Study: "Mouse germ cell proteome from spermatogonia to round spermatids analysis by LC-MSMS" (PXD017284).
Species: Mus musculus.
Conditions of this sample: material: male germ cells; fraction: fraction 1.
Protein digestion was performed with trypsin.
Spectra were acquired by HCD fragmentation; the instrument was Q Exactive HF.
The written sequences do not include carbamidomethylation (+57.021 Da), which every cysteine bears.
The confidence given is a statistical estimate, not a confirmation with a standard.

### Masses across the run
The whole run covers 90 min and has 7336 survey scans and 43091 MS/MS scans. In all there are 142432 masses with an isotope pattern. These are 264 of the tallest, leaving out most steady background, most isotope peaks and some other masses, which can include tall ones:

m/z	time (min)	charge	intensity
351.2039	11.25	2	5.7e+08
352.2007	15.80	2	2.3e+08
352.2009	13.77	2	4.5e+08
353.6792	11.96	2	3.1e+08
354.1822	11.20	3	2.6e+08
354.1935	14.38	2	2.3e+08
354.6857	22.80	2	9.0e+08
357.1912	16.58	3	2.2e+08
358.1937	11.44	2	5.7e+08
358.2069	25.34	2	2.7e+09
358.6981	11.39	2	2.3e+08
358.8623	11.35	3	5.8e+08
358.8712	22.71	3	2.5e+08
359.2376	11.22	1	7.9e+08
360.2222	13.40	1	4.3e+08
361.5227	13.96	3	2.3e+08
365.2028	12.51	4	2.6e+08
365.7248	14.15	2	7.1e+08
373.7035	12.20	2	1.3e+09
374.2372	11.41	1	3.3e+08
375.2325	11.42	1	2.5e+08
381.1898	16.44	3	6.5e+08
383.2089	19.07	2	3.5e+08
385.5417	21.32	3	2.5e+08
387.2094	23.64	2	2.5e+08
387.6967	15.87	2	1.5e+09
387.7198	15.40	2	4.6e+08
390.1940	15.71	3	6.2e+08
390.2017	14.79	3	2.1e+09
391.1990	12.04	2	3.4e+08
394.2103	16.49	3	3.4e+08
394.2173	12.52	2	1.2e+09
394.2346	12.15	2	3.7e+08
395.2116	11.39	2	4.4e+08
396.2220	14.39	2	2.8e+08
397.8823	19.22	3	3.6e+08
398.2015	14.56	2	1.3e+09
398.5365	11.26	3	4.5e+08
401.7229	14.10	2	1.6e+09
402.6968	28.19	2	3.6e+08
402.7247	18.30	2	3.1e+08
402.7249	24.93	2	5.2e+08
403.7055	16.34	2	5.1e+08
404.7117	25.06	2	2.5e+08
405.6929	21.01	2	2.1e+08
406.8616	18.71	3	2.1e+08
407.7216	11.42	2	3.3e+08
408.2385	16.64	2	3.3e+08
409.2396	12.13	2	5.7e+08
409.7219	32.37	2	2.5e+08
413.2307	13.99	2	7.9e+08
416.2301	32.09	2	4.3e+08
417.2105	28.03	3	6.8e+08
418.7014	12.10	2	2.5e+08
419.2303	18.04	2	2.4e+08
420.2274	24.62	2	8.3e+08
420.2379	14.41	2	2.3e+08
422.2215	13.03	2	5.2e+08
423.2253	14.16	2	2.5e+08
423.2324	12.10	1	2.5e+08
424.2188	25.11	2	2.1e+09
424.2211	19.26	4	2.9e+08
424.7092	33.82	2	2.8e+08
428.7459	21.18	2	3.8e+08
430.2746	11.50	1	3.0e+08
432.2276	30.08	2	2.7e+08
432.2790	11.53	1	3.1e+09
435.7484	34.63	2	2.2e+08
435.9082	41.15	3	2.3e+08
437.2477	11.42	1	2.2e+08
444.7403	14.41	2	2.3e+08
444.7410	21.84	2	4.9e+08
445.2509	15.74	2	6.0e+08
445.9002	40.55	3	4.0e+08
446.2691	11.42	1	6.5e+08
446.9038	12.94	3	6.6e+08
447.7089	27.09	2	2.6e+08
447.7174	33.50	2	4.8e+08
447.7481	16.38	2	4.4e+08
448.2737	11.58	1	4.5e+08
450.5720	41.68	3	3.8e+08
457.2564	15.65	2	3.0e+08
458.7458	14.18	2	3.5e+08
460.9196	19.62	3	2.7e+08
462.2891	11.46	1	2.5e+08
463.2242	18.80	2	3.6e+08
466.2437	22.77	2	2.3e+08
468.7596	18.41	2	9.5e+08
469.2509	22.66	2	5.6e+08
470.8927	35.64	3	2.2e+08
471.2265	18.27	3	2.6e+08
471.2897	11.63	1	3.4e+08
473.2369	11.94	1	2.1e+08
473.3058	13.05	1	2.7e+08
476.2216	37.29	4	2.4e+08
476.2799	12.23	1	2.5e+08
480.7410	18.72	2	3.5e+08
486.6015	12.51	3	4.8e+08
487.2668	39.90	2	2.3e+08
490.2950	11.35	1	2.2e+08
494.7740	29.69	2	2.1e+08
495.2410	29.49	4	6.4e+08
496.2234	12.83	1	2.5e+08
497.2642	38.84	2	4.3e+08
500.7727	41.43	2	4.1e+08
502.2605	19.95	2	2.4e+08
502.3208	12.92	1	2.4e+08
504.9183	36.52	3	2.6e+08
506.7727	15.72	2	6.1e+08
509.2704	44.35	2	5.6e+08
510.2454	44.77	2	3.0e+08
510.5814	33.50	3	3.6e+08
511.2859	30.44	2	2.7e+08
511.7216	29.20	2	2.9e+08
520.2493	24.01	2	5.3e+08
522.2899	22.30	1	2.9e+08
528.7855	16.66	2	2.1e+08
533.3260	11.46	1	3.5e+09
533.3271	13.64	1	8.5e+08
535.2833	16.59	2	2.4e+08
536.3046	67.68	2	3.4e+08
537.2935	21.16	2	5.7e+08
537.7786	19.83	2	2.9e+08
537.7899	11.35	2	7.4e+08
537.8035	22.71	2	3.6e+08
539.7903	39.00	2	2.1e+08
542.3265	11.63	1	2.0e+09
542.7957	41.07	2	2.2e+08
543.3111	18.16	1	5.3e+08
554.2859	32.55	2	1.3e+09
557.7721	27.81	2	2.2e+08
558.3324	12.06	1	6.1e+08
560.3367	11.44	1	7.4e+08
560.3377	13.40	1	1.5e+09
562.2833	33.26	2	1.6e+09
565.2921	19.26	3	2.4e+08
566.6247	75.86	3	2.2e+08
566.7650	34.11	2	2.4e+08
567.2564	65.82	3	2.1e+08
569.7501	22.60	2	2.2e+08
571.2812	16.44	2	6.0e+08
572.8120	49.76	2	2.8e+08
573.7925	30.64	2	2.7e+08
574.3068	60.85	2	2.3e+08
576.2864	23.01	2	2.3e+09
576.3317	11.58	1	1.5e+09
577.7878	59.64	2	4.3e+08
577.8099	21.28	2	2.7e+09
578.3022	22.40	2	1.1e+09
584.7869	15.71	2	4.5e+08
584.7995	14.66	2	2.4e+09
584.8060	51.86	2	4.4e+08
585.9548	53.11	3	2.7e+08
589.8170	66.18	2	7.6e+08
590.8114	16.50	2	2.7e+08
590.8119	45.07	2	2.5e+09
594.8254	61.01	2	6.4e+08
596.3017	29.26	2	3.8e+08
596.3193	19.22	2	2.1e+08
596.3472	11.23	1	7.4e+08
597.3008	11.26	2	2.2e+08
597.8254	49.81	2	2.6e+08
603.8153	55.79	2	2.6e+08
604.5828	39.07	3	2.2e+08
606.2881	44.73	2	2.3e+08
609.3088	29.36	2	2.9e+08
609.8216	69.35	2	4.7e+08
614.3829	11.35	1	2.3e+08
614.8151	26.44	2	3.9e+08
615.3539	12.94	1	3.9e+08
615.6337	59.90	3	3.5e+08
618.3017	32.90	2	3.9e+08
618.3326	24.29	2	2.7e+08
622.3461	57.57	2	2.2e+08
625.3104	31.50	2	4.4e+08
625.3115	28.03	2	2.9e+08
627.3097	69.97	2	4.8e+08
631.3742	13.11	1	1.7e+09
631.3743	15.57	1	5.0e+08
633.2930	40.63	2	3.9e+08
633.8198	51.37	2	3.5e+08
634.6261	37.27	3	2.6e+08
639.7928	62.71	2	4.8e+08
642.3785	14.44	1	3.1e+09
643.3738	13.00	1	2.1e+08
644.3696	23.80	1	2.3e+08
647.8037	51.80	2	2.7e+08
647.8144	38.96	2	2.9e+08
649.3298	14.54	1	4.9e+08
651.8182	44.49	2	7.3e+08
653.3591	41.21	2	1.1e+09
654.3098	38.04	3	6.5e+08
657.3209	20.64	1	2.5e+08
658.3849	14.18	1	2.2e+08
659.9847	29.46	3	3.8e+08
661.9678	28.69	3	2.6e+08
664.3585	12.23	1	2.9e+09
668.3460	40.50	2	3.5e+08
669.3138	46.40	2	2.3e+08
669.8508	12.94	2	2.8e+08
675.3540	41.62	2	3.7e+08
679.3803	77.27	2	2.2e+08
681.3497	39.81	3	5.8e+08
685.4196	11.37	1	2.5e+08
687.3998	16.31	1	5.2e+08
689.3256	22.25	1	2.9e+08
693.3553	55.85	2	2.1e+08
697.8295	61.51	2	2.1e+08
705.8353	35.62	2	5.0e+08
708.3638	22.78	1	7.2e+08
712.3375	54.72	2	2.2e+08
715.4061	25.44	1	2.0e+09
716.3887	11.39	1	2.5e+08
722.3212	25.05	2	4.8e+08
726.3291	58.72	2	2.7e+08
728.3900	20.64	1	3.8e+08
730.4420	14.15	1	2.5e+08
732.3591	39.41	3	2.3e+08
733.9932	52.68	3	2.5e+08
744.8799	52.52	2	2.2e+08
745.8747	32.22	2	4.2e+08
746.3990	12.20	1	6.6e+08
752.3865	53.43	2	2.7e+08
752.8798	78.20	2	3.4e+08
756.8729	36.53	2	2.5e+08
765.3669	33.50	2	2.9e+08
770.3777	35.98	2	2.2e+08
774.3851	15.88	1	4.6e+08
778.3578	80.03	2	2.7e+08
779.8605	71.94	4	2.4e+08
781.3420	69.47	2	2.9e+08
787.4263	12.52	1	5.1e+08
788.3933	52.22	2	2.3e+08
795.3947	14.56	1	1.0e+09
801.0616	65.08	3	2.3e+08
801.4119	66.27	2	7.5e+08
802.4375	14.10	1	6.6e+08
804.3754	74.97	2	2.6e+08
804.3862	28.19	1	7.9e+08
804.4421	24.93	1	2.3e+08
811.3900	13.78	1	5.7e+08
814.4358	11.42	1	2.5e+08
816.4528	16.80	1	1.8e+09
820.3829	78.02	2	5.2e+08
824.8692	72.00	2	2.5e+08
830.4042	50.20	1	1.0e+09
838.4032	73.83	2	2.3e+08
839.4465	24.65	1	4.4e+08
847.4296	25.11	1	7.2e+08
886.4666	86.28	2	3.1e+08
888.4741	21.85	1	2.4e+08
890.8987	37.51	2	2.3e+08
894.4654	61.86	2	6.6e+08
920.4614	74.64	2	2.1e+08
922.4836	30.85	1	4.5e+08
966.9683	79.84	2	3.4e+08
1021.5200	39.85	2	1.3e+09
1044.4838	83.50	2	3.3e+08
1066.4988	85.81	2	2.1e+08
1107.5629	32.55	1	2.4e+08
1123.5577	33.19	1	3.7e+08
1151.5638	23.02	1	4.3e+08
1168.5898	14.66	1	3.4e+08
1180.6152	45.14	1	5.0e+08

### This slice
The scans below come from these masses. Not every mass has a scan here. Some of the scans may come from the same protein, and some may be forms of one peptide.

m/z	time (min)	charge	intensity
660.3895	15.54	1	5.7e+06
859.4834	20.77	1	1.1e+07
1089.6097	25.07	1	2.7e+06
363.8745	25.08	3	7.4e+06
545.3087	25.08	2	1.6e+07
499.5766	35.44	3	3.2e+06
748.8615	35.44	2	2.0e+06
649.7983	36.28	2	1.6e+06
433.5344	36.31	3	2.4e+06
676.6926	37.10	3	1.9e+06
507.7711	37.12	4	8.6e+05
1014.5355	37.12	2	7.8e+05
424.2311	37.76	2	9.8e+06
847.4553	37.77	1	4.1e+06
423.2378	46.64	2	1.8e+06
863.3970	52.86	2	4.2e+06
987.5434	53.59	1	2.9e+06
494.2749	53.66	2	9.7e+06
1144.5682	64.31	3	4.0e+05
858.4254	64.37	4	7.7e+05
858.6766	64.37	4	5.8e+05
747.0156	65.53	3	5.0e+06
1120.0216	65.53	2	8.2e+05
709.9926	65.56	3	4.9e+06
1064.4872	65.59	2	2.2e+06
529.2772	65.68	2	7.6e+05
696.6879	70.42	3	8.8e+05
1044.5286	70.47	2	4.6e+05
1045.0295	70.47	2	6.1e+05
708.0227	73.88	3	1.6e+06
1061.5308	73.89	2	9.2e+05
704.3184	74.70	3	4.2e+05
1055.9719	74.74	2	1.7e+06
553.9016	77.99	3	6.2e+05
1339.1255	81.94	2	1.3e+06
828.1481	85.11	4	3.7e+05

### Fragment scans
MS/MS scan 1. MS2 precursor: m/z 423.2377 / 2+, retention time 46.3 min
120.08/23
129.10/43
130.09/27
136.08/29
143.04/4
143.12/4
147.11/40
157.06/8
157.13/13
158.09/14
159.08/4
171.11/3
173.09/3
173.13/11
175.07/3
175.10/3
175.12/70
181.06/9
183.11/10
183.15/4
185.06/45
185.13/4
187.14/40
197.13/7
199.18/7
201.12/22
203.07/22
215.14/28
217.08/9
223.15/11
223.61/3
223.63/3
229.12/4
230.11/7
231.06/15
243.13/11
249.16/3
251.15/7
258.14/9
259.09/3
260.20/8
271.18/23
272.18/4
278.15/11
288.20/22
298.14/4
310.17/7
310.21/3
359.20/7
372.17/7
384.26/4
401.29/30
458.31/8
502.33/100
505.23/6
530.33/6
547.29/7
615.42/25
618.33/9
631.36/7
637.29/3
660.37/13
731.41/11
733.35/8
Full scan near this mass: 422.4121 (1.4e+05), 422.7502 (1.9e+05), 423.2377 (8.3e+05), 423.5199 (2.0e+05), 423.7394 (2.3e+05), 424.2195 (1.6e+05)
ID: DDITLLR
Certainty: 99%
Protein: Early endosome antigen 1 (Eea1, Q8BL66)
Fragment ions:
- y1, 175.12
- y2, 288.20
- y3, 401.29
- y4, 502.33
- y5, 615.42
- b2, 231.06
- y1-NH3, 158.09
- y2-NH3, 271.18
- y3-NH3, 384.26
- a2, 203.07

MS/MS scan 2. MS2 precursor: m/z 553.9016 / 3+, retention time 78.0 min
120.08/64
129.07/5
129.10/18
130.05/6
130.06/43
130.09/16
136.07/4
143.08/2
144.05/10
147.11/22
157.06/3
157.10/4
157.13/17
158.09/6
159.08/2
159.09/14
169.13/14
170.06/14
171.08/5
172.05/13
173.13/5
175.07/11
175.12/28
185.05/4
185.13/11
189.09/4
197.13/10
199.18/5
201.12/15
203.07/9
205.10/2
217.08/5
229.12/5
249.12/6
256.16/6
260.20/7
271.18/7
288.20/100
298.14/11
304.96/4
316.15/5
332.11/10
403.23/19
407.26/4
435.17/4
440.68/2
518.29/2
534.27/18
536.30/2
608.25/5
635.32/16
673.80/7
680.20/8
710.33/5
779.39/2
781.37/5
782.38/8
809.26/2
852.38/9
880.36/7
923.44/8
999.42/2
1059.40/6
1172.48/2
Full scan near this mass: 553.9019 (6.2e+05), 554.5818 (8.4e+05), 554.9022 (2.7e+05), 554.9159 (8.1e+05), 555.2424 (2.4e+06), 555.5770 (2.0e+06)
ID: DSLYVDGDCTMDIR
Certainty: 98%
Protein: Profilin-2 (Pfn2, Q9JJV2)
Fragment ions:
- y1, 175.12
- y2, 288.20
- y3, 403.23
- y4, 534.27
- y5, 635.32
- b2, 203.07
- b3, 316.15
- y1-NH3, 158.09
- y2-NH3, 271.18
- b2-H2O, 185.05
- b3-H2O, 298.14
- a2, 175.07
- imm(Y), 136.07

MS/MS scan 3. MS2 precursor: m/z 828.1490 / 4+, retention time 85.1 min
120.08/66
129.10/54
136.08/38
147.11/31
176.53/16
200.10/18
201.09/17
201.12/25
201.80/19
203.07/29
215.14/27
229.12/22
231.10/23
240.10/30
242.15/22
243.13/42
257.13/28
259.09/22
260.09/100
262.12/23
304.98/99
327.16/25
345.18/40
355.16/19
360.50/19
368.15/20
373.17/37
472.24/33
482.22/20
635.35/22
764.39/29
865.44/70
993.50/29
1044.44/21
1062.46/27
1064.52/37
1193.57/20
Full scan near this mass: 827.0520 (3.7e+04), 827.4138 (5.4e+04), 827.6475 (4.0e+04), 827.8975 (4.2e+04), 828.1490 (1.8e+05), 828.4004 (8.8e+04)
ID: SDGLVTDSSAELQALEQQLEEAQTENFNIK isolated at M+2
Certainty: 90%
Protein: Early endosome antigen 1 (Eea1, Q8BL66)
Fragment ions:
- y1, 147.11
- y5, 635.35
- y6, 764.39
- y7, 865.44
- y8, 993.50
- y9, 1064.52
- y10, 1193.57
- b2, 203.07
- b3, 260.09
- b4, 373.17
- b5, 472.24
- b11, 1062.46
- y1-H2O, 129.10
- b4-H2O, 355.16
- b11-H2O, 1044.44
- a4, 345.18
- int QA, 200.10
- int AE, 201.09
- int VT, 201.12
- int TE, 231.10
- int LQ, 242.15
- int EL, 243.13
- int QQ, 257.13
- int EE, 259.09
- int NF, 262.12
- imm(F), 120.08

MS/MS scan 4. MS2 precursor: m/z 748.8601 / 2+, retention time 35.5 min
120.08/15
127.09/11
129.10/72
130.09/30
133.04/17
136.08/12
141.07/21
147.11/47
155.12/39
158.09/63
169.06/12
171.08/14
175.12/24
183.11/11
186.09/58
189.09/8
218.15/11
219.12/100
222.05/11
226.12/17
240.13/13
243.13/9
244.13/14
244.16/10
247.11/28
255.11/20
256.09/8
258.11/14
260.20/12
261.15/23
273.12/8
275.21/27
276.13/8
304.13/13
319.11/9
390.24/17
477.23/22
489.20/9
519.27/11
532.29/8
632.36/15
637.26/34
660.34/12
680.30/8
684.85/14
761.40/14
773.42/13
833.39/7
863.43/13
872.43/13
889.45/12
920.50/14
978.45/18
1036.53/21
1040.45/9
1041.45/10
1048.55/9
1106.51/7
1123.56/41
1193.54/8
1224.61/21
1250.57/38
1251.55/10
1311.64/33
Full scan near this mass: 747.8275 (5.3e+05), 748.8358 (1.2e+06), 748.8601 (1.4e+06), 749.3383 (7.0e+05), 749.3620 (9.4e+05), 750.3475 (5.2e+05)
ID: NASTSFQELEDKK
Certainty: 99%
Protein: DnaJ homolog subfamily C member 2 (Dnajc2, P54103)
Fragment ions:
- y1, 147.11
- y2, 275.21
- y3, 390.24
- y4, 519.27
- y5, 632.36
- y6, 761.40
- y7, 889.45
- y8, 1036.53
- y9, 1123.56
- y10, 1224.61
- y11, 1311.64
- b2, 186.09
- b3, 273.12
- b9, 978.45
- y1-H2O, 129.10
- y1-NH3, 130.09
- y7-NH3, 872.43
- b2-NH3, 169.06
- b3-H2O, 255.11
- b3-NH3, 256.09
- a2, 158.09
- imm(F), 120.08

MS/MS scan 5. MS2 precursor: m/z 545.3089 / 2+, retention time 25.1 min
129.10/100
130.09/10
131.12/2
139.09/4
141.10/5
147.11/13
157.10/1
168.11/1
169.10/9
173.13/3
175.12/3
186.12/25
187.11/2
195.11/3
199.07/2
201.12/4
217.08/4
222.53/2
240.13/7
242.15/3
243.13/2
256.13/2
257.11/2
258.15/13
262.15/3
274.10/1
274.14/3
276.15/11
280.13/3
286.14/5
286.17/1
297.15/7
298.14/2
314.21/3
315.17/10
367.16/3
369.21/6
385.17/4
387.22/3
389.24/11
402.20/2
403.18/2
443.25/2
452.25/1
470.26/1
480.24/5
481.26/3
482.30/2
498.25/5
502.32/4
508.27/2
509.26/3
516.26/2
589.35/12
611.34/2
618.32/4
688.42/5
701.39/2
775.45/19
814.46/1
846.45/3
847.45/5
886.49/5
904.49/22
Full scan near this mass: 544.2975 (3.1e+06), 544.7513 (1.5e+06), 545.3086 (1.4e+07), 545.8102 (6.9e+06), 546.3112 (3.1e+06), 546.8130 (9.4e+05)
ID: GKESVSLLEK
Certainty: 99%
Protein: Early endosome antigen 1 (Eea1, Q8BL66)
Fragment ions:
- y1, 147.11
- y2, 276.15
- y3, 389.24
- y4, 502.32
- y5, 589.35
- y6, 688.42
- y7, 775.45
- y8, 904.49
- b2, 186.12
- b3, 315.17
- b4, 402.20
- b7, 701.39
- b8, 814.46
- y1-H2O, 129.10
- y1-NH3, 130.09
- y2-H2O, 258.15
- y5-H2O 2+, 286.17
- y8-H2O, 886.49
- b2-H2O, 168.11
- b2-NH3, 169.10
- b3-H2O, 297.15
- b3-NH3, 298.14
- b4-NH3, 385.17
- b6-NH3 2+, 286.14
- int SL-CO, 173.13
- int SV, 187.11
- int ES-H2O, 199.07
- int SL, 201.12
- int ES, 217.08
- int LE, 243.13
- int SVS-H2O, 256.13
- int SVS, 274.14
- int SLL, 314.21
- int SVSL, 387.22
- int ESVS, 403.18
- int SLLE, 443.25

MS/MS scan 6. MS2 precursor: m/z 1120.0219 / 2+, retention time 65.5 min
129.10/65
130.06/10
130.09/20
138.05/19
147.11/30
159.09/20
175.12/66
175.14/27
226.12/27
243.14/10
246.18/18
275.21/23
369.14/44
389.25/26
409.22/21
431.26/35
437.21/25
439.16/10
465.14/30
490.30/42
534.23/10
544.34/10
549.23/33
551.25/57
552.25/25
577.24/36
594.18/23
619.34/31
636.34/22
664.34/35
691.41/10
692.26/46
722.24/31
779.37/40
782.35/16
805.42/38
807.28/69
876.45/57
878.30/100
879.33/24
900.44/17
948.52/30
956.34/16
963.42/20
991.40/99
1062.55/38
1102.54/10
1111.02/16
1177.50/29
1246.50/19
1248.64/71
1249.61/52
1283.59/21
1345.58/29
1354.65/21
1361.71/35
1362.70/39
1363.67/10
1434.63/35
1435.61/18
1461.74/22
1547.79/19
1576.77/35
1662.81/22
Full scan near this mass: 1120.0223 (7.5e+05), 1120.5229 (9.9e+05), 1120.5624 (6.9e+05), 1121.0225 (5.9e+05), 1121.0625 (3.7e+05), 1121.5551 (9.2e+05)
ID: [Gln->pyro-Glu]-QEQAHDDAIWSVAWETNKK
Certainty: 99%
Protein: Superkiller complex protein 8 (Skic8, Q9ERF3)
Fragment ions:
- y1, 147.11
- y2, 275.21
- y3, 389.25
- y4, 490.30
- y5, 619.34
- y6, 805.42
- y7, 876.45
- y9, 1062.55
- y10, 1248.64
- y11, 1361.71
- y13, 1547.79
- y14, 1662.81
- y15 2+, 900.44
- b3, 369.14
- b5, 577.24
- b6, 692.26
- b7, 807.28
- b9, 991.40
- b10, 1177.50
- b13, 1434.63
- y1-H2O, 129.10
- y1-NH3, 130.09
- b11-H2O, 1246.50
- b12-H2O, 1345.58
- precursor-H2O 2+, 1111.02
- int NK, 243.14
- int AHDD, 439.16
- imm(W), 159.09

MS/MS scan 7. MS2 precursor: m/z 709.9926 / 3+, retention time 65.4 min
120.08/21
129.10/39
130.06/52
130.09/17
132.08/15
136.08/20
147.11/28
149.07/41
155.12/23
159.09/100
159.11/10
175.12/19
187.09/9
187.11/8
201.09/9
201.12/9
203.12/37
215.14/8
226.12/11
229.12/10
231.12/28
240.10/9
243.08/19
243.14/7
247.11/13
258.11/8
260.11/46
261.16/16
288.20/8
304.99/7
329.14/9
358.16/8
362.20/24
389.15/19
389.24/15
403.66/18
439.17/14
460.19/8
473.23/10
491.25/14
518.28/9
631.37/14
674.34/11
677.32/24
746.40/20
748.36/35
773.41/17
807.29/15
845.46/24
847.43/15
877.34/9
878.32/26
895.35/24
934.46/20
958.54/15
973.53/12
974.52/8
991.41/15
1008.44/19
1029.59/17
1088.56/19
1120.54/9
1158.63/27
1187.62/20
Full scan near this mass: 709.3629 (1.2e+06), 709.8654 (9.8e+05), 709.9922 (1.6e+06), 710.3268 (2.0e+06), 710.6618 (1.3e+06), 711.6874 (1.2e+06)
ID: QEQAHDDAIWSVAWETNK
Certainty: 99%
Protein: Superkiller complex protein 8 (Skic8, Q9ERF3)
Fragment ions:
- y1, 147.11
- y2, 261.16
- y3, 362.20
- y4, 491.25
- y5, 677.32
- y6, 748.36
- y7, 847.43
- y8, 934.46
- y9, 1120.54
- b2, 258.11
- b8, 895.35
- b9, 1008.44
- y1-H2O, 129.10
- y1-NH3, 130.09
- y4-H2O, 473.23
- b2-H2O, 240.10
- b7-NH3, 807.29
- b7-H2O 2+, 403.66
- b8-H2O, 877.34
- b8-NH3, 878.32
- b9-NH3, 991.41
- int EQA, 329.14
- imm(W), 159.09
Likely interfering peptide: VMVDSLVEQEIR, 2+, precursor 709.37. Ions: y1 175.12, b2 231.12, y2 288.20, y5 674.34, y6 773.41, y8 973.53, y9 1088.56, y10 1187.62

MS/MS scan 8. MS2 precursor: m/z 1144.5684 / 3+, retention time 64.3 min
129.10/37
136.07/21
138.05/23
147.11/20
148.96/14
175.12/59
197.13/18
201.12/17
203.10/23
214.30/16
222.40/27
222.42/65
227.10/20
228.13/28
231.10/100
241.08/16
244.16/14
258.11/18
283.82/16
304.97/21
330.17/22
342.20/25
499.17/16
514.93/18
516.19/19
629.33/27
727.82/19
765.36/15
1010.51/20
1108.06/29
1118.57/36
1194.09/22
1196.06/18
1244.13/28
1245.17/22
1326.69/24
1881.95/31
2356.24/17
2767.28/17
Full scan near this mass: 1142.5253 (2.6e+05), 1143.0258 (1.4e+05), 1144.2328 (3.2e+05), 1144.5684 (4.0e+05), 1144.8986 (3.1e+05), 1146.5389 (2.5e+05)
ID: TEVQEEEVVATPVHPTDLEAHGTLFAPGQATR isolated at M+2
Certainty: 90%
Protein: Zinc finger protein 746 (Znf746, Q3U133)
Fragment ions:
- y1, 175.12
- y6, 629.33
- y13, 1326.69
- y18, 1881.95
- y21 2+, 1108.06
- b2, 231.10
- b3, 330.17
- a2, 203.10
- int QEEE, 516.19

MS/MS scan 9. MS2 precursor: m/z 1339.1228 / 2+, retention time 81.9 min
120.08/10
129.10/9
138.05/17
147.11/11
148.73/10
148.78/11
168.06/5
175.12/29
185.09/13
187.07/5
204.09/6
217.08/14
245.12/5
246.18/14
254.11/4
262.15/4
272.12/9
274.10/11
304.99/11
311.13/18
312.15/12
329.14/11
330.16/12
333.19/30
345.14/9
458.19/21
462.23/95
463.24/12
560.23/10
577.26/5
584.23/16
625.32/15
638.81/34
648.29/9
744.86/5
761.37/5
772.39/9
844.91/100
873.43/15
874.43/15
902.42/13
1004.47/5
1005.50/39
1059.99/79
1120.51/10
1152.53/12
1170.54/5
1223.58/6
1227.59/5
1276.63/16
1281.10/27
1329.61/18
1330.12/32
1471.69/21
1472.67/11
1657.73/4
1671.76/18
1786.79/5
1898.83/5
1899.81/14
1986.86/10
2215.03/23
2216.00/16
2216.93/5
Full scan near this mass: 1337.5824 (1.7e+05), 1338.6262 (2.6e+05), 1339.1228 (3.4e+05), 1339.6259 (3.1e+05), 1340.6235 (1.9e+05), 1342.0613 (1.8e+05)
ID: DTILDWEDSLPDRDLMLADEASR isolated at M+1
Certainty: 99%
Protein: NAD-dependent protein deacylase sirtuin-6 (Sirt6, P59941)
Fragment ions:
- y1, 175.12
- y2, 262.15
- y3, 333.19
- y4, 462.23
- y5, 577.26
- y6, 648.29
- y7, 761.37
- y9, 1005.50
- y10, 1120.51
- y11, 1276.63
- y11 2+, 638.81
- y13 2+, 744.86
- y15 2+, 844.91
- y16 2+, 902.42
- y18 2+, 1059.99
- y22 2+, 1281.10
- b2, 217.08
- b3, 330.16
- b14, 1671.76
- b19, 2215.03
- y2-NH3, 245.12
- y5-NH3, 560.23
- y13-NH3, 1471.69
- y16-NH3, 1786.79
- y19-H2O, 2216.00
- y19-NH3, 2216.93
- b3-H2O, 312.15
- b10-H2O, 1170.54
- b16-NH3, 1898.83
- precursor-H2O 2+, 1329.61
- precursor-NH3 2+, 1330.12
- int AD, 187.07

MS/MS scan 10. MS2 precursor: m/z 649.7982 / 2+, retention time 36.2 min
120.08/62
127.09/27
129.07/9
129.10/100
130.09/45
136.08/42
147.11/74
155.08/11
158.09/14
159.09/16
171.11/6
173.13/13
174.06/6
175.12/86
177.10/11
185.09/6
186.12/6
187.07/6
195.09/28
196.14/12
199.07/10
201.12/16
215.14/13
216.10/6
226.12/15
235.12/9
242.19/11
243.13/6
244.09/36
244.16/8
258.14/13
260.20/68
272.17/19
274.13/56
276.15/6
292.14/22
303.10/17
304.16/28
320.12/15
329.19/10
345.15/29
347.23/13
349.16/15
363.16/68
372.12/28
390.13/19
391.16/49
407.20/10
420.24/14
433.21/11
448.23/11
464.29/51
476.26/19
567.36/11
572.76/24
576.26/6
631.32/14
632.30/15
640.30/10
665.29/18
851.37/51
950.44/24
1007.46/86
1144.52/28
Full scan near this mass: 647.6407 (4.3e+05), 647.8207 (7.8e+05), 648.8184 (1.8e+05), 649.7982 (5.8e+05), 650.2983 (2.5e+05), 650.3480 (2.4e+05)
ID: GPHGVWTMEER
Certainty: 99%
Protein: NAD-dependent protein deacylase sirtuin-6 (Sirt6, P59941)
Fragment ions:
- y1, 175.12
- y2, 304.16
- y3, 433.21
- y5, 665.29
- y6, 851.37
- y7, 950.44
- y8, 1007.46
- y9, 1144.52
- y9 2+, 572.76
- b2, 155.08
- b3, 292.14
- b4, 349.16
- b5, 448.23
- y1-NH3, 158.09
- b3-H2O, 274.13
- a2, 127.09
- a5, 420.24
- int MEE-H2O, 372.12
- int MEE, 390.13
- imm(W), 159.09

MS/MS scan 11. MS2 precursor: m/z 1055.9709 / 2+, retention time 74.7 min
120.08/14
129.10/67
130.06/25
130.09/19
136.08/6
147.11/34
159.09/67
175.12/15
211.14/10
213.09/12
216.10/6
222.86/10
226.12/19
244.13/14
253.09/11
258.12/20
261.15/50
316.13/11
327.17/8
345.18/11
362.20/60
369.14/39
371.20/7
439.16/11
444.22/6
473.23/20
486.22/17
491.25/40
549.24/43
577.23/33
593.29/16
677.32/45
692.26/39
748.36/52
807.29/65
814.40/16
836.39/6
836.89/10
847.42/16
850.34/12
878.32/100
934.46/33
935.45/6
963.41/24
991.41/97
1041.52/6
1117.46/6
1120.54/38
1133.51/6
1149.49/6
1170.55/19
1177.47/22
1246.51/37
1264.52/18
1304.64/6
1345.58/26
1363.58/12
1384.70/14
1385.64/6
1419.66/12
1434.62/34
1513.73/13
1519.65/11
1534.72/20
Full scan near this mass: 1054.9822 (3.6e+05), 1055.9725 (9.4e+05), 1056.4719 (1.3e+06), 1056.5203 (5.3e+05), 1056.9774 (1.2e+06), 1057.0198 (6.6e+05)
Against scan 7, the neutral mass is about 17.03 Da lighter. Recurring here: that scan's y2, y3, y4, y5, y6, y7, y8 and y9. Moved by the same mass: that scan's b8 to 878.32, b9 to 991.41.
ID: [Gln->pyro-Glu]-QEQAHDDAIWSVAWETNK
Certainty: 99%
Protein: Superkiller complex protein 8 (Skic8, Q9ERF3)
Fragment ions:
- y1, 147.11
- y2, 261.15
- y3, 362.20
- y4, 491.25
- y5, 677.32
- y6, 748.36
- y7, 847.42
- y8, 934.46
- y9, 1120.54
- y13, 1534.72
- y14 2+, 836.39
- b3, 369.14
- b5, 577.23
- b6, 692.26
- b7, 807.29
- b8, 878.32
- b9, 991.41
- b10, 1177.47
- b11, 1264.52
- b12, 1363.58
- b13, 1434.62
- y1-H2O, 129.10
- y1-NH3, 130.09
- y2-NH3, 244.13
- y3-NH3, 345.18
- y4-H2O, 473.23
- b11-H2O, 1246.51
- b12-H2O, 1345.58
- a2, 213.09
- a5, 549.24
- a8, 850.34
- a9, 963.41
- a10, 1149.49
- int TN, 216.10
- int HD, 253.09
- int AW, 258.12
- int WE, 316.13
- int AHDD, 439.16
- int WSVA, 444.22
- imm(W), 159.09
- y14 2+ 13C, 836.89

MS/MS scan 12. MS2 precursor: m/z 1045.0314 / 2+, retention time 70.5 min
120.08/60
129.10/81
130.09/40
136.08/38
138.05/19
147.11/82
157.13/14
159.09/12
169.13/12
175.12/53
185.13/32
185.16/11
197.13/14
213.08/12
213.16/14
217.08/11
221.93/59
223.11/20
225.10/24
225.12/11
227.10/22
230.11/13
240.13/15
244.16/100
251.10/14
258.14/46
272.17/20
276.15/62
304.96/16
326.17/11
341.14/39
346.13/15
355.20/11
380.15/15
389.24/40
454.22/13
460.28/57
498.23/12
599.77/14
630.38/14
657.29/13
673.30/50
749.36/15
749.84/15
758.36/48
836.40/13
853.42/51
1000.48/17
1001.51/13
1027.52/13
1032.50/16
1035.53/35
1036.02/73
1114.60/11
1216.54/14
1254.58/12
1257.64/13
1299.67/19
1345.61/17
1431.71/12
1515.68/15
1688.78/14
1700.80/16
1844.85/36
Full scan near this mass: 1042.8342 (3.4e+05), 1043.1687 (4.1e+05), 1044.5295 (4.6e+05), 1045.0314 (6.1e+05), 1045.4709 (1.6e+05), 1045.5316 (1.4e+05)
ID: QQDREPVFSEELGLAIEK isolated at M+1
Certainty: 99%
Protein: BBSome complex member BBS5 (Bbs5, Q9CZQ9)
Fragment ions:
- y1, 147.11
- y2, 276.15
- y3, 389.24
- y4, 460.28
- y6, 630.38
- b5, 657.29
- b7, 853.42
- b8, 1000.48
- b10, 1216.54
- b11, 1345.61
- b11 2+, 673.30
- b13 2+, 758.36
- y1-H2O, 129.10
- y1-NH3, 130.09
- y2-H2O, 258.14
- b7-NH3, 836.40
- b10-H2O 2+, 599.77
- b13-H2O 2+, 749.36
- b13-NH3 2+, 749.84
- precursor-H2O 2+, 1035.53
- precursor-NH3 2+, 1036.02
- int LA-CO, 157.13
- int PV-CO, 169.13
- int LA, 185.13
- int PV, 197.13
- int SE, 217.08
- int EP, 227.10
- int EPV, 326.17
- int SEE, 346.13
- int DREP, 498.23
- imm(F), 120.08

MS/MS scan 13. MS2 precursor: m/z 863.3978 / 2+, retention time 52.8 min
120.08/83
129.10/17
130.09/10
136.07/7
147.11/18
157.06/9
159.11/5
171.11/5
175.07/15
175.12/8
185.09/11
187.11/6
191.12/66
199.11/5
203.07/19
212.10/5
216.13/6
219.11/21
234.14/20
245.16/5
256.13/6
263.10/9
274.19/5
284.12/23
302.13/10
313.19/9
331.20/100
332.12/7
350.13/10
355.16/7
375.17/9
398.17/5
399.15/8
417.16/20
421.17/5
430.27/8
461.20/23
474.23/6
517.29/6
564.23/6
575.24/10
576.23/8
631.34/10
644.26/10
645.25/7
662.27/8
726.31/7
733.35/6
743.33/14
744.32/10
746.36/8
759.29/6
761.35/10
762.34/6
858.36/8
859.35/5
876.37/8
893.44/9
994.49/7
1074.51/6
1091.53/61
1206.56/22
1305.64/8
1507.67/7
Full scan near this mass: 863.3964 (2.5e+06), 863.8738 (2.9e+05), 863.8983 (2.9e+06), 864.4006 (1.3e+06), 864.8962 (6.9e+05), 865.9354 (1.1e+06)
ID: AFN[Deamidated]SVDPTFDNSVPSK
Certainty: 98%
Protein: DnaJ homolog subfamily C member 2 (Dnajc2, P54103)
Fragment ions:
- y1, 147.11
- y2, 234.14
- y3, 331.20
- y4, 430.27
- y5, 517.29
- y6, 631.34
- y7, 746.36
- y8, 893.44
- y9, 994.49
- y10, 1091.53
- y11, 1206.56
- y12, 1305.64
- y14, 1507.67
- b2, 219.11
- b4, 421.17
- y1-H2O, 129.10
- y1-NH3, 130.09
- y2-H2O, 216.13
- y3-H2O, 313.19
- y10-NH3, 1074.51
- a2, 191.12
- int SV-CO, 159.11
- int PT-CO, 171.11
- int N[Deamidated]S-CO, 175.07
- int PS, 185.09
- int SV, 187.11
- int PT, 199.11
- int N[Deamidated]S, 203.07
- int FN[Deamidated], 263.10
- int N[Deamidated]SV-H2O, 284.12
- int N[Deamidated]SV, 302.13
- int FN[Deamidated]S-H2O, 332.12
- int FN[Deamidated]S, 350.13
- int N[Deamidated]SVD, 417.16
- int DPTF, 461.20
- int PTFDN, 575.24
- int PTFDNS, 662.27
- imm(F), 120.08

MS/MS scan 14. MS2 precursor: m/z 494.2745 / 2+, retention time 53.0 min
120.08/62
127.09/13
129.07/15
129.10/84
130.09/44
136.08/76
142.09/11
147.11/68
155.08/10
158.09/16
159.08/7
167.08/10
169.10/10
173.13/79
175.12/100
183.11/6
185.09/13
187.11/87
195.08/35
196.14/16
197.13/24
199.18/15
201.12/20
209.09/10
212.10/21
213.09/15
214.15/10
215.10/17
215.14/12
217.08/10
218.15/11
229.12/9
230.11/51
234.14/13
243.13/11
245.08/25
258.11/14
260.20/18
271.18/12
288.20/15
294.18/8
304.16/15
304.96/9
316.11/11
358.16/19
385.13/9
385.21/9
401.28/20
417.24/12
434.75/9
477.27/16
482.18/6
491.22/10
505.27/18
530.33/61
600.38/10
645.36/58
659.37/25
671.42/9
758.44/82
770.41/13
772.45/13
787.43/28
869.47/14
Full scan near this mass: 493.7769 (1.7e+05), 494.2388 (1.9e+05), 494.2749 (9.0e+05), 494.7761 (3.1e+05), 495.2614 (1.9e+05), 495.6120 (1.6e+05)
ID: SIQELQAAK
Certainty: 90%
Could also be: TQIDELLR [5%]
The fragments do not clearly separate these candidates.
Protein: Early endosome antigen 1 (Eea1, Q8BL66)
Fragment ions (top candidate):
- y1, 147.11
- y2, 218.15
- y4, 417.24
- y5, 530.33
- y6, 659.37
- y7, 787.43
- b2, 201.12
- b7, 770.41
- y1-H2O, 129.10
- y1-NH3, 130.09
- y3-H2O, 271.18
- y7-H2O 2+, 385.21
- b2-H2O, 183.11
- a2, 173.13

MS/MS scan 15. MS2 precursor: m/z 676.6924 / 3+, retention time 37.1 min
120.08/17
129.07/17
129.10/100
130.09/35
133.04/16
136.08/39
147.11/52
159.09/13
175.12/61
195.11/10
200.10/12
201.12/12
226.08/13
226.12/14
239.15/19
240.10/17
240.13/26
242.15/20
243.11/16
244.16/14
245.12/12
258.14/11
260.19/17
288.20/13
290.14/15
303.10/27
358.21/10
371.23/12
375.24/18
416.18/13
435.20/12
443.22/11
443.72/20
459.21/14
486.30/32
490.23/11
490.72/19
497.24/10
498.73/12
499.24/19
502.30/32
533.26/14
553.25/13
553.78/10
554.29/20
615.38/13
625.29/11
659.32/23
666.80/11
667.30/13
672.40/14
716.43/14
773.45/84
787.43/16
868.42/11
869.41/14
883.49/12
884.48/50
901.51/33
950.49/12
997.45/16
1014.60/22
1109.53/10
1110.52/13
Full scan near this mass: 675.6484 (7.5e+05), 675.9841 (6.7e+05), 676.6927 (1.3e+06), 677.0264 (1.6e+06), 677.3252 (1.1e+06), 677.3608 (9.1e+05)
ID: QKEKDEQQLQGTINQLK
Certainty: 99%
Protein: Early endosome antigen 1 (Eea1, Q8BL66)
Fragment ions:
- y1, 147.11
- y2, 260.19
- y4, 502.30
- y5, 615.38
- y6, 716.43
- y7, 773.45
- y8, 901.51
- y9, 1014.60
- b7 2+, 443.72
- y1-H2O, 129.10
- y1-NH3, 130.09
- y3-NH3, 371.23
- y8-H2O, 883.49
- y8-NH3, 884.48
- b2-H2O, 239.15
- b2-NH3, 240.13
- b2-H2O 2+, 120.08
- b7-H2O, 868.42
- b7-NH3 2+, 435.20
- b8-NH3, 997.45
- b8-H2O 2+, 498.73
- b8-NH3 2+, 499.24
- a3, 358.21
- int QL, 242.15
- int NQ, 243.11
- int KE, 258.14

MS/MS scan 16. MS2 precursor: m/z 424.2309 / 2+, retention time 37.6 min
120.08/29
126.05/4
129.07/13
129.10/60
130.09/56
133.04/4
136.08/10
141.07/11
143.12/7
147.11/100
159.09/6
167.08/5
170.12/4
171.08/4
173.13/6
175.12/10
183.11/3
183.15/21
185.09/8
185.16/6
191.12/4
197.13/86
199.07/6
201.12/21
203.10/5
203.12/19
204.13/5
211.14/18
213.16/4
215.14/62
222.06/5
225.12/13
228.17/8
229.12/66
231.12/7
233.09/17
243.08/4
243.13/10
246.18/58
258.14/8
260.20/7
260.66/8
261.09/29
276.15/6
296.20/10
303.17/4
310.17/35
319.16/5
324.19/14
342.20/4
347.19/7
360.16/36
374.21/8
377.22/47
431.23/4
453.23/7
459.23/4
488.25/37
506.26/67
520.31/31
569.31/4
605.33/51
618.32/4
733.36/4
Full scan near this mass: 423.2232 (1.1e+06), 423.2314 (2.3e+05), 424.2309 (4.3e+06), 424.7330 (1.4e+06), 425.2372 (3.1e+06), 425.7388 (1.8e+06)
ID: ELVEMVK
Certainty: 99%
Protein: DnaJ homolog subfamily C member 2 (Dnajc2, P54103)
Fragment ions:
- y1, 147.11
- y2, 246.18
- y3, 377.22
- y4, 506.26
- y5, 605.33
- y5 2+, 303.17
- b2, 243.13
- b3, 342.20
- y1-H2O, 129.10
- y1-NH3, 130.09
- y2-H2O, 228.17
- y4-H2O, 488.25
- b2-H2O, 225.12
- b3-H2O, 324.19
- b4-H2O, 453.23
- a2, 215.14
- int LV-CO, 185.16
- int VE-CO, 201.12
- int MV-CO, 203.12
- int LV, 213.16
- int VE, 229.12
- int MV, 231.12
- int EM-CO, 233.09
- int EM-H2O, 243.08
- int EM, 261.09
- int VEM, 360.16
- int VEMV, 459.23

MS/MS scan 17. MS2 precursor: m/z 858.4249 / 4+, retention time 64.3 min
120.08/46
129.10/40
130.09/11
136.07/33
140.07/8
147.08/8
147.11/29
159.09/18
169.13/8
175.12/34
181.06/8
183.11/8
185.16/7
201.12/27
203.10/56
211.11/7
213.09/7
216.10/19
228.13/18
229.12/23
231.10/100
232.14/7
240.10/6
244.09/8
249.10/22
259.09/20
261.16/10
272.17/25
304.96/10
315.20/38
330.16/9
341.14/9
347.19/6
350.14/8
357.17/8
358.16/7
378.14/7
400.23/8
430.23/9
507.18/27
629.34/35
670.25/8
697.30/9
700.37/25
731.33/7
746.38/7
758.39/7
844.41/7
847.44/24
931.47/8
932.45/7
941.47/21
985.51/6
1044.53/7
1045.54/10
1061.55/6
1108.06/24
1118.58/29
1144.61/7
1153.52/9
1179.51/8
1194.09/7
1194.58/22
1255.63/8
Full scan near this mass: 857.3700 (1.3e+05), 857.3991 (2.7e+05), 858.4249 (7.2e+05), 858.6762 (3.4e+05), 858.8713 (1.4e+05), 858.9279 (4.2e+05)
ID: TEVQEEEVVATPVHPTDLEAHGTLFAPGQATR isolated at M+1
Certainty: 90%
Protein: Zinc finger protein 746 (Znf746, Q3U133)
Fragment ions:
- y1, 175.12
- y6, 629.34
- y7, 700.37
- y8, 847.44
- y10, 1061.55
- y11, 1118.58
- y12, 1255.63
- y18 2+, 941.47
- y21 2+, 1108.06
- y23 2+, 1194.09
- b2, 231.10
- b3, 330.16
- y10-NH3, 1044.53
- y18-H2O 2+, 932.45
- b2-H2O, 213.09
- a2, 203.10
- int EV-CO, 201.12
- int EV-H2O, 211.11
- int VQ, 228.13
- int EV, 229.12
- int EE, 259.09
- int LF, 261.16
- int EVQ, 357.17
- int EEV, 358.16
- imm(F), 120.08
- y23 2+ 13C, 1194.58

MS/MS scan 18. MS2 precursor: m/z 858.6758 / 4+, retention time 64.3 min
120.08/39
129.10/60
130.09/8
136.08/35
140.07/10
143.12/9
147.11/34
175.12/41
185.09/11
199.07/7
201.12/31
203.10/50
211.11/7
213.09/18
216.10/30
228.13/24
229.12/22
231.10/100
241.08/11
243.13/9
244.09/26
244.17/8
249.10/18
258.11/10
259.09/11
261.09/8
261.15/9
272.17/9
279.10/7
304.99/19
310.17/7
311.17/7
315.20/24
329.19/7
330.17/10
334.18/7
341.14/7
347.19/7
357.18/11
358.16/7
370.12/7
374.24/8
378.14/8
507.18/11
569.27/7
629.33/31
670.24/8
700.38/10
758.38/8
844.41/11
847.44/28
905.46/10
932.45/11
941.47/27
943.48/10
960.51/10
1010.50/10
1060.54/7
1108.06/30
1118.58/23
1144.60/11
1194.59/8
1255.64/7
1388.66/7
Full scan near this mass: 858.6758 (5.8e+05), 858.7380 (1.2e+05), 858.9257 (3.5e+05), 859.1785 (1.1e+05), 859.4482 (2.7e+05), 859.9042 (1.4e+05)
ID: TEVQEEEVVATPVHPTDLEAHGTLFAPGQATR isolated at M+2
Certainty: 90%
Protein: Zinc finger protein 746 (Znf746, Q3U133)
Fragment ions:
- y1, 175.12
- y6, 629.33
- y7, 700.38
- y8, 847.44
- y9, 960.51
- y11, 1118.58
- y12, 1255.64
- y18 2+, 941.47
- y21 2+, 1108.06
- y26 3+, 905.46
- b2, 231.10
- b3, 330.17
- y3-H2O, 329.19
- y9-NH3, 943.48
- y18-H2O 2+, 932.45
- b2-H2O, 213.09
- a2, 203.10
- int EV-CO, 201.12
- int VQ, 228.13
- int EV, 229.12
- int EE-H2O, 241.08
- int LE, 243.13
- int QE, 258.11
- int EE, 259.09
- int PVH, 334.18
- int EVQ, 357.18
- int EEV, 358.16
- imm(F), 120.08

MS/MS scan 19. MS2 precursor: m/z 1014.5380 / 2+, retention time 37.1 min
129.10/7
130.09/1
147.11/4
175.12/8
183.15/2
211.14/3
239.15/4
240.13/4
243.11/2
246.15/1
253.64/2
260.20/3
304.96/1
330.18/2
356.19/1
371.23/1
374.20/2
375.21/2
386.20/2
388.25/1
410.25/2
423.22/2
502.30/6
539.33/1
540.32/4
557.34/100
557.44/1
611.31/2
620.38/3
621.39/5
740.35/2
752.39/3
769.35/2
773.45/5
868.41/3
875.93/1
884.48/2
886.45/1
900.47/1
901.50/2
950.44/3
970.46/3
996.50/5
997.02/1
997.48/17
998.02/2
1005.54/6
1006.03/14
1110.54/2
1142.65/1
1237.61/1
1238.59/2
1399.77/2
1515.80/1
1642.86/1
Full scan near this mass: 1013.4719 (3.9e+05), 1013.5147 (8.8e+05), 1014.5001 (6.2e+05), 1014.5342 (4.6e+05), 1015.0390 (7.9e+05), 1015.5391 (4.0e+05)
Same neutral mass as scan 15, at another charge and at about the same time. The peaks in common include that scan's y1, y2, y4, y7 and y8.
ID: QKEKDEQQLQGTINQLK
Certainty: 99%
Protein: Early endosome antigen 1 (Eea1, Q8BL66)
Fragment ions:
- y1, 147.11
- y2, 260.20
- y3, 388.25
- y4, 502.30
- y7, 773.45
- y8, 901.50
- y10, 1142.65
- y12, 1399.77
- y14, 1642.86
- y15 2+, 886.45
- b3, 386.20
- y1-H2O, 129.10
- y1-NH3, 130.09
- y3-NH3, 371.23
- y8-NH3, 884.48
- b2-H2O, 239.15
- b2-NH3, 240.13
- b5-H2O, 611.31
- b6-H2O, 740.35
- b7-H2O, 868.41
- b9-NH3, 1110.54
- b10-H2O, 1237.61
- b10-NH3, 1238.59
- b15-H2O 2+, 875.93
- precursor-H2O 2+, 1005.54
- precursor-NH3 2+, 1006.03
- int INQ, 356.19

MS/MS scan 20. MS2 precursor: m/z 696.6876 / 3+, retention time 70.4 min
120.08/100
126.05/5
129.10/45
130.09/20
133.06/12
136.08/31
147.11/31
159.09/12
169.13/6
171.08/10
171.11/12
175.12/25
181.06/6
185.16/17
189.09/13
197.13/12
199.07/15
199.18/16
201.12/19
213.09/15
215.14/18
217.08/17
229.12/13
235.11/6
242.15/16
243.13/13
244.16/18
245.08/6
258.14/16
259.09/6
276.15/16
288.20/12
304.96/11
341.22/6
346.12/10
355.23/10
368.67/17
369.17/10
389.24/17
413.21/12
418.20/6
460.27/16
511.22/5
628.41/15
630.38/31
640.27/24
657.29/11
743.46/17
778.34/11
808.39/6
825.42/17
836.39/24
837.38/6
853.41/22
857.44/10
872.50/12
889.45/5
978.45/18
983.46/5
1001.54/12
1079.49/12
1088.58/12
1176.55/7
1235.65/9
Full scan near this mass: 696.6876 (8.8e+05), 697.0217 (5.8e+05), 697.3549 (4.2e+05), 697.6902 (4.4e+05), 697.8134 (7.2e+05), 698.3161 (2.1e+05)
ID: QQDREPVFSEELGLAIEK
Certainty: 99%
Protein: BBSome complex member BBS5 (Bbs5, Q9CZQ9)
Fragment ions:
- y1, 147.11
- y2, 276.15
- y3, 389.24
- y4, 460.27
- y6, 630.38
- y7, 743.46
- y8, 872.50
- y9, 1001.54
- y10, 1088.58
- y11, 1235.65
- b5, 657.29
- b7, 853.41
- y1-H2O, 129.10
- y1-NH3, 130.09
- y2-H2O, 258.14
- b4-NH3, 511.22
- b5-NH3, 640.27
- b6-H2O 2+, 368.67
- b6-NH3 2+, 369.17
- b7-NH3, 836.39
- b7-H2O 2+, 418.20
- b8-NH3, 983.46
- a7, 825.42
- int PV-CO, 169.13
- int LG, 171.11
- int SE-CO, 189.09
- int PV, 197.13
- int SE-H2O, 199.07
- int EL-CO, 215.14
- int SE, 217.08
- int FS, 235.11
- int GLA, 242.15
- int EL, 243.13
- int EE, 259.09
- int SEE, 346.12
- int LGLA, 355.23
- imm(F), 120.08

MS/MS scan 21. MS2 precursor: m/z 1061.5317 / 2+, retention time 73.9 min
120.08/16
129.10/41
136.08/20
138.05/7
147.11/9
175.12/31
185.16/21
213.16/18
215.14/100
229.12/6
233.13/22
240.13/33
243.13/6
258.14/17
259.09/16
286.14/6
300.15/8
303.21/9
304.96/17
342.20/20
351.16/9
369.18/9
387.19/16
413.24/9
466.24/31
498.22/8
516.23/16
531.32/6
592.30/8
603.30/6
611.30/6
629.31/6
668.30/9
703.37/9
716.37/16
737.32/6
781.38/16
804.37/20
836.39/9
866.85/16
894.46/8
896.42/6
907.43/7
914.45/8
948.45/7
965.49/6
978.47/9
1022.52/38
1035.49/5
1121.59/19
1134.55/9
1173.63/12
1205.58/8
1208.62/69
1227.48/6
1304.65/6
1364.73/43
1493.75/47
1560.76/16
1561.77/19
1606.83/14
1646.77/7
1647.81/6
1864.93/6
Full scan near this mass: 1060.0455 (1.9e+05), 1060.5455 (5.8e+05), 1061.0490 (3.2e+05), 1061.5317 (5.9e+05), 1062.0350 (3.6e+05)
ID: EKEEIEGVSVGAILSDYQR
Certainty: 99%
Protein: Diphthine--ammonia ligase (Dph6, Q9CQ28)
Fragment ions:
- y1, 175.12
- y3, 466.24
- y5, 668.30
- y6, 781.38
- y7, 894.46
- y8, 965.49
- y9, 1022.52
- y10, 1121.59
- y11, 1208.62
- y13, 1364.73
- y14, 1493.75
- y15, 1606.83
- y17, 1864.93
- b2, 258.14
- b3, 387.19
- b4, 516.23
- b5, 629.31
- b8, 914.45
- b2-H2O, 240.13
- b3-H2O, 369.18
- b4-H2O, 498.22
- b5-H2O, 611.30
- b8-H2O, 896.42
- int EI-CO, 215.14
- int EI, 243.13
- int EE, 259.09
- int EGV, 286.14
- int IEG, 300.15
- imm(Y), 136.08

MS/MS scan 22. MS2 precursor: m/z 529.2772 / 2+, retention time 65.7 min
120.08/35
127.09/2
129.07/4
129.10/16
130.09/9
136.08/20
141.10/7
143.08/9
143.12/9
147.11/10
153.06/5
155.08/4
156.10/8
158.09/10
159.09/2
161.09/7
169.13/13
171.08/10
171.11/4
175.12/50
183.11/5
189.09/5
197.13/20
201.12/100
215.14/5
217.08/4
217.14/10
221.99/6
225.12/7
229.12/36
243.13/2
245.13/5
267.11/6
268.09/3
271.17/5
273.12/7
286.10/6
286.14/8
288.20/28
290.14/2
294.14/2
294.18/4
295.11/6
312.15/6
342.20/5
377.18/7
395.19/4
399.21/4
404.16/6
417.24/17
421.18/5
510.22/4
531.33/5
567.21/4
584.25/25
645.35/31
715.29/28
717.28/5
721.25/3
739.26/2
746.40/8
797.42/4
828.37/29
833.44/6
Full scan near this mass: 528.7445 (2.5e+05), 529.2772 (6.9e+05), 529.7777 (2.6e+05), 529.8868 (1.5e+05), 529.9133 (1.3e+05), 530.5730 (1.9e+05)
ID: [Gln->pyro-Glu]-QLSTDLELR
Certainty: 99%
Protein: Early endosome antigen 1 (Eea1, Q8BL66)
Fragment ions:
- y1, 175.12
- y2, 288.20
- y3, 417.24
- y5, 645.35
- y6, 746.40
- y7, 833.44
- b2, 225.12
- b3, 312.15
- y1-NH3, 158.09
- y2-NH3, 271.17
- b3-H2O, 294.14
- b4-H2O, 395.19
- b5-H2O, 510.22
- a2, 197.13
Likely interfering peptide: DILMYMDR, 2+, precursor 528.74. Ions: b2 229.12, y2 290.14, b3 342.20, y3 421.18, y4 584.25, y5 715.29, y6 828.37

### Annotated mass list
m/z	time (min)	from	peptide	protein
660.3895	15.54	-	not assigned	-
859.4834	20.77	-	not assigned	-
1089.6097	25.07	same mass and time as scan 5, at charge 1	GKESVSLLEK	Eea1
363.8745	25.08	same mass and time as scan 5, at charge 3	GKESVSLLEK	Eea1
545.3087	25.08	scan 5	GKESVSLLEK	Eea1
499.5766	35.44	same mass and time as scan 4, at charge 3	NASTSFQELEDKK	Dnajc2
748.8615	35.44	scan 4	NASTSFQELEDKK	Dnajc2
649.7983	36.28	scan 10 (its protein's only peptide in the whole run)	GPHGVWTMEER	Sirt6 (rests on one peptide)
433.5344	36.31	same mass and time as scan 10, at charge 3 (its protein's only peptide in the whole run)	GPHGVWTMEER	Sirt6 (rests on one peptide)
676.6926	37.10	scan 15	QKEKDEQQLQGTINQLK	Eea1
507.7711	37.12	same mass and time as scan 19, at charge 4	QKEKDEQQLQGTINQLK	Eea1
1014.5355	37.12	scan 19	QKEKDEQQLQGTINQLK	Eea1
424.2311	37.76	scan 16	ELVEMVK	Dnajc2
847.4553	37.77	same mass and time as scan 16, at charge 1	ELVEMVK	Dnajc2
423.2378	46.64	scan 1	DDITLLR	Eea1
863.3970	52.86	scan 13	AFN[Deamidated]SVDPTFDNSVPSK	Dnajc2
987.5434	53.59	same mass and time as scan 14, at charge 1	SIQELQAAK	Eea1
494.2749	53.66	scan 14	SIQELQAAK	Eea1
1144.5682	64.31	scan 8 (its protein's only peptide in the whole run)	TEVQEEEVVATPVHPTDLEAHGTLFAPGQATR isolated at M+2	Znf746 (rests on one peptide)
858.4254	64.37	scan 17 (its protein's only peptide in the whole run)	TEVQEEEVVATPVHPTDLEAHGTLFAPGQATR isolated at M+1	Znf746 (rests on one peptide)
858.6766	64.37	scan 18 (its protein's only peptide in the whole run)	TEVQEEEVVATPVHPTDLEAHGTLFAPGQATR isolated at M+2	Znf746 (rests on one peptide)
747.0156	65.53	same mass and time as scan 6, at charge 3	[Gln->pyro-Glu]-QEQAHDDAIWSVAWETNKK	Skic8
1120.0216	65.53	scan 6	[Gln->pyro-Glu]-QEQAHDDAIWSVAWETNKK	Skic8
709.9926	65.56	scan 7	QEQAHDDAIWSVAWETNK	Skic8
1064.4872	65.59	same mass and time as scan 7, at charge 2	QEQAHDDAIWSVAWETNK	Skic8
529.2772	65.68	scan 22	[Gln->pyro-Glu]-QLSTDLELR	Eea1
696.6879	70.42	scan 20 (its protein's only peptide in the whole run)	QQDREPVFSEELGLAIEK	Bbs5 (rests on one peptide)
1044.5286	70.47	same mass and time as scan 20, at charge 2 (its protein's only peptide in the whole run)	QQDREPVFSEELGLAIEK	Bbs5 (rests on one peptide)
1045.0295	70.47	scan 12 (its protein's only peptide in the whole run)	QQDREPVFSEELGLAIEK isolated at M+1	Bbs5 (rests on one peptide)
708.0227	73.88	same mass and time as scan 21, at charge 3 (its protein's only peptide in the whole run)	EKEEIEGVSVGAILSDYQR	Dph6 (rests on one peptide)
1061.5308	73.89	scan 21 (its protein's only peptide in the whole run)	EKEEIEGVSVGAILSDYQR	Dph6 (rests on one peptide)
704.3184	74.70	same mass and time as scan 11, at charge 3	[Gln->pyro-Glu]-QEQAHDDAIWSVAWETNK	Skic8
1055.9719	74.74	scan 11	[Gln->pyro-Glu]-QEQAHDDAIWSVAWETNK	Skic8
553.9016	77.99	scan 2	DSLYVDGDCTMDIR	Pfn2
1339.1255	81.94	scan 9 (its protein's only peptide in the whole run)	DTILDWEDSLPDRDLMLADEASR isolated at M+1	Sirt6 (rests on one peptide)
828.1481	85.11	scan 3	SDGLVTDSSAELQALEQQLEEAQTENFNIK isolated at M+2	Eea1

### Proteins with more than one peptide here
- Scans 1, 3, 5, 14, 15, 19 and 22: 6 peptides of Early endosome antigen 1 (Eea1, Q8BL66). These scans cover residues 83-89, 126-155, 535-544, 758-766, 949-965 and 1076-1084 of its 1411 residues.
- Scans 4, 13 and 16: 3 peptides of DnaJ homolog subfamily C member 2 (Dnajc2, P54103). These scans cover residues 45-57, 156-171 and 598-604 of its 621 residues.
- Scans 6, 7 and 11: 2 peptides of Superkiller complex protein 8 (Skic8, Q9ERF3). These scans cover residues 11-29 of its 305 residues.
- Scans 9 and 10: 2 peptides of NAD-dependent protein deacylase sirtuin-6 (Sirt6, P59941). These scans cover residues 66-76 and 183-205 of its 334 residues.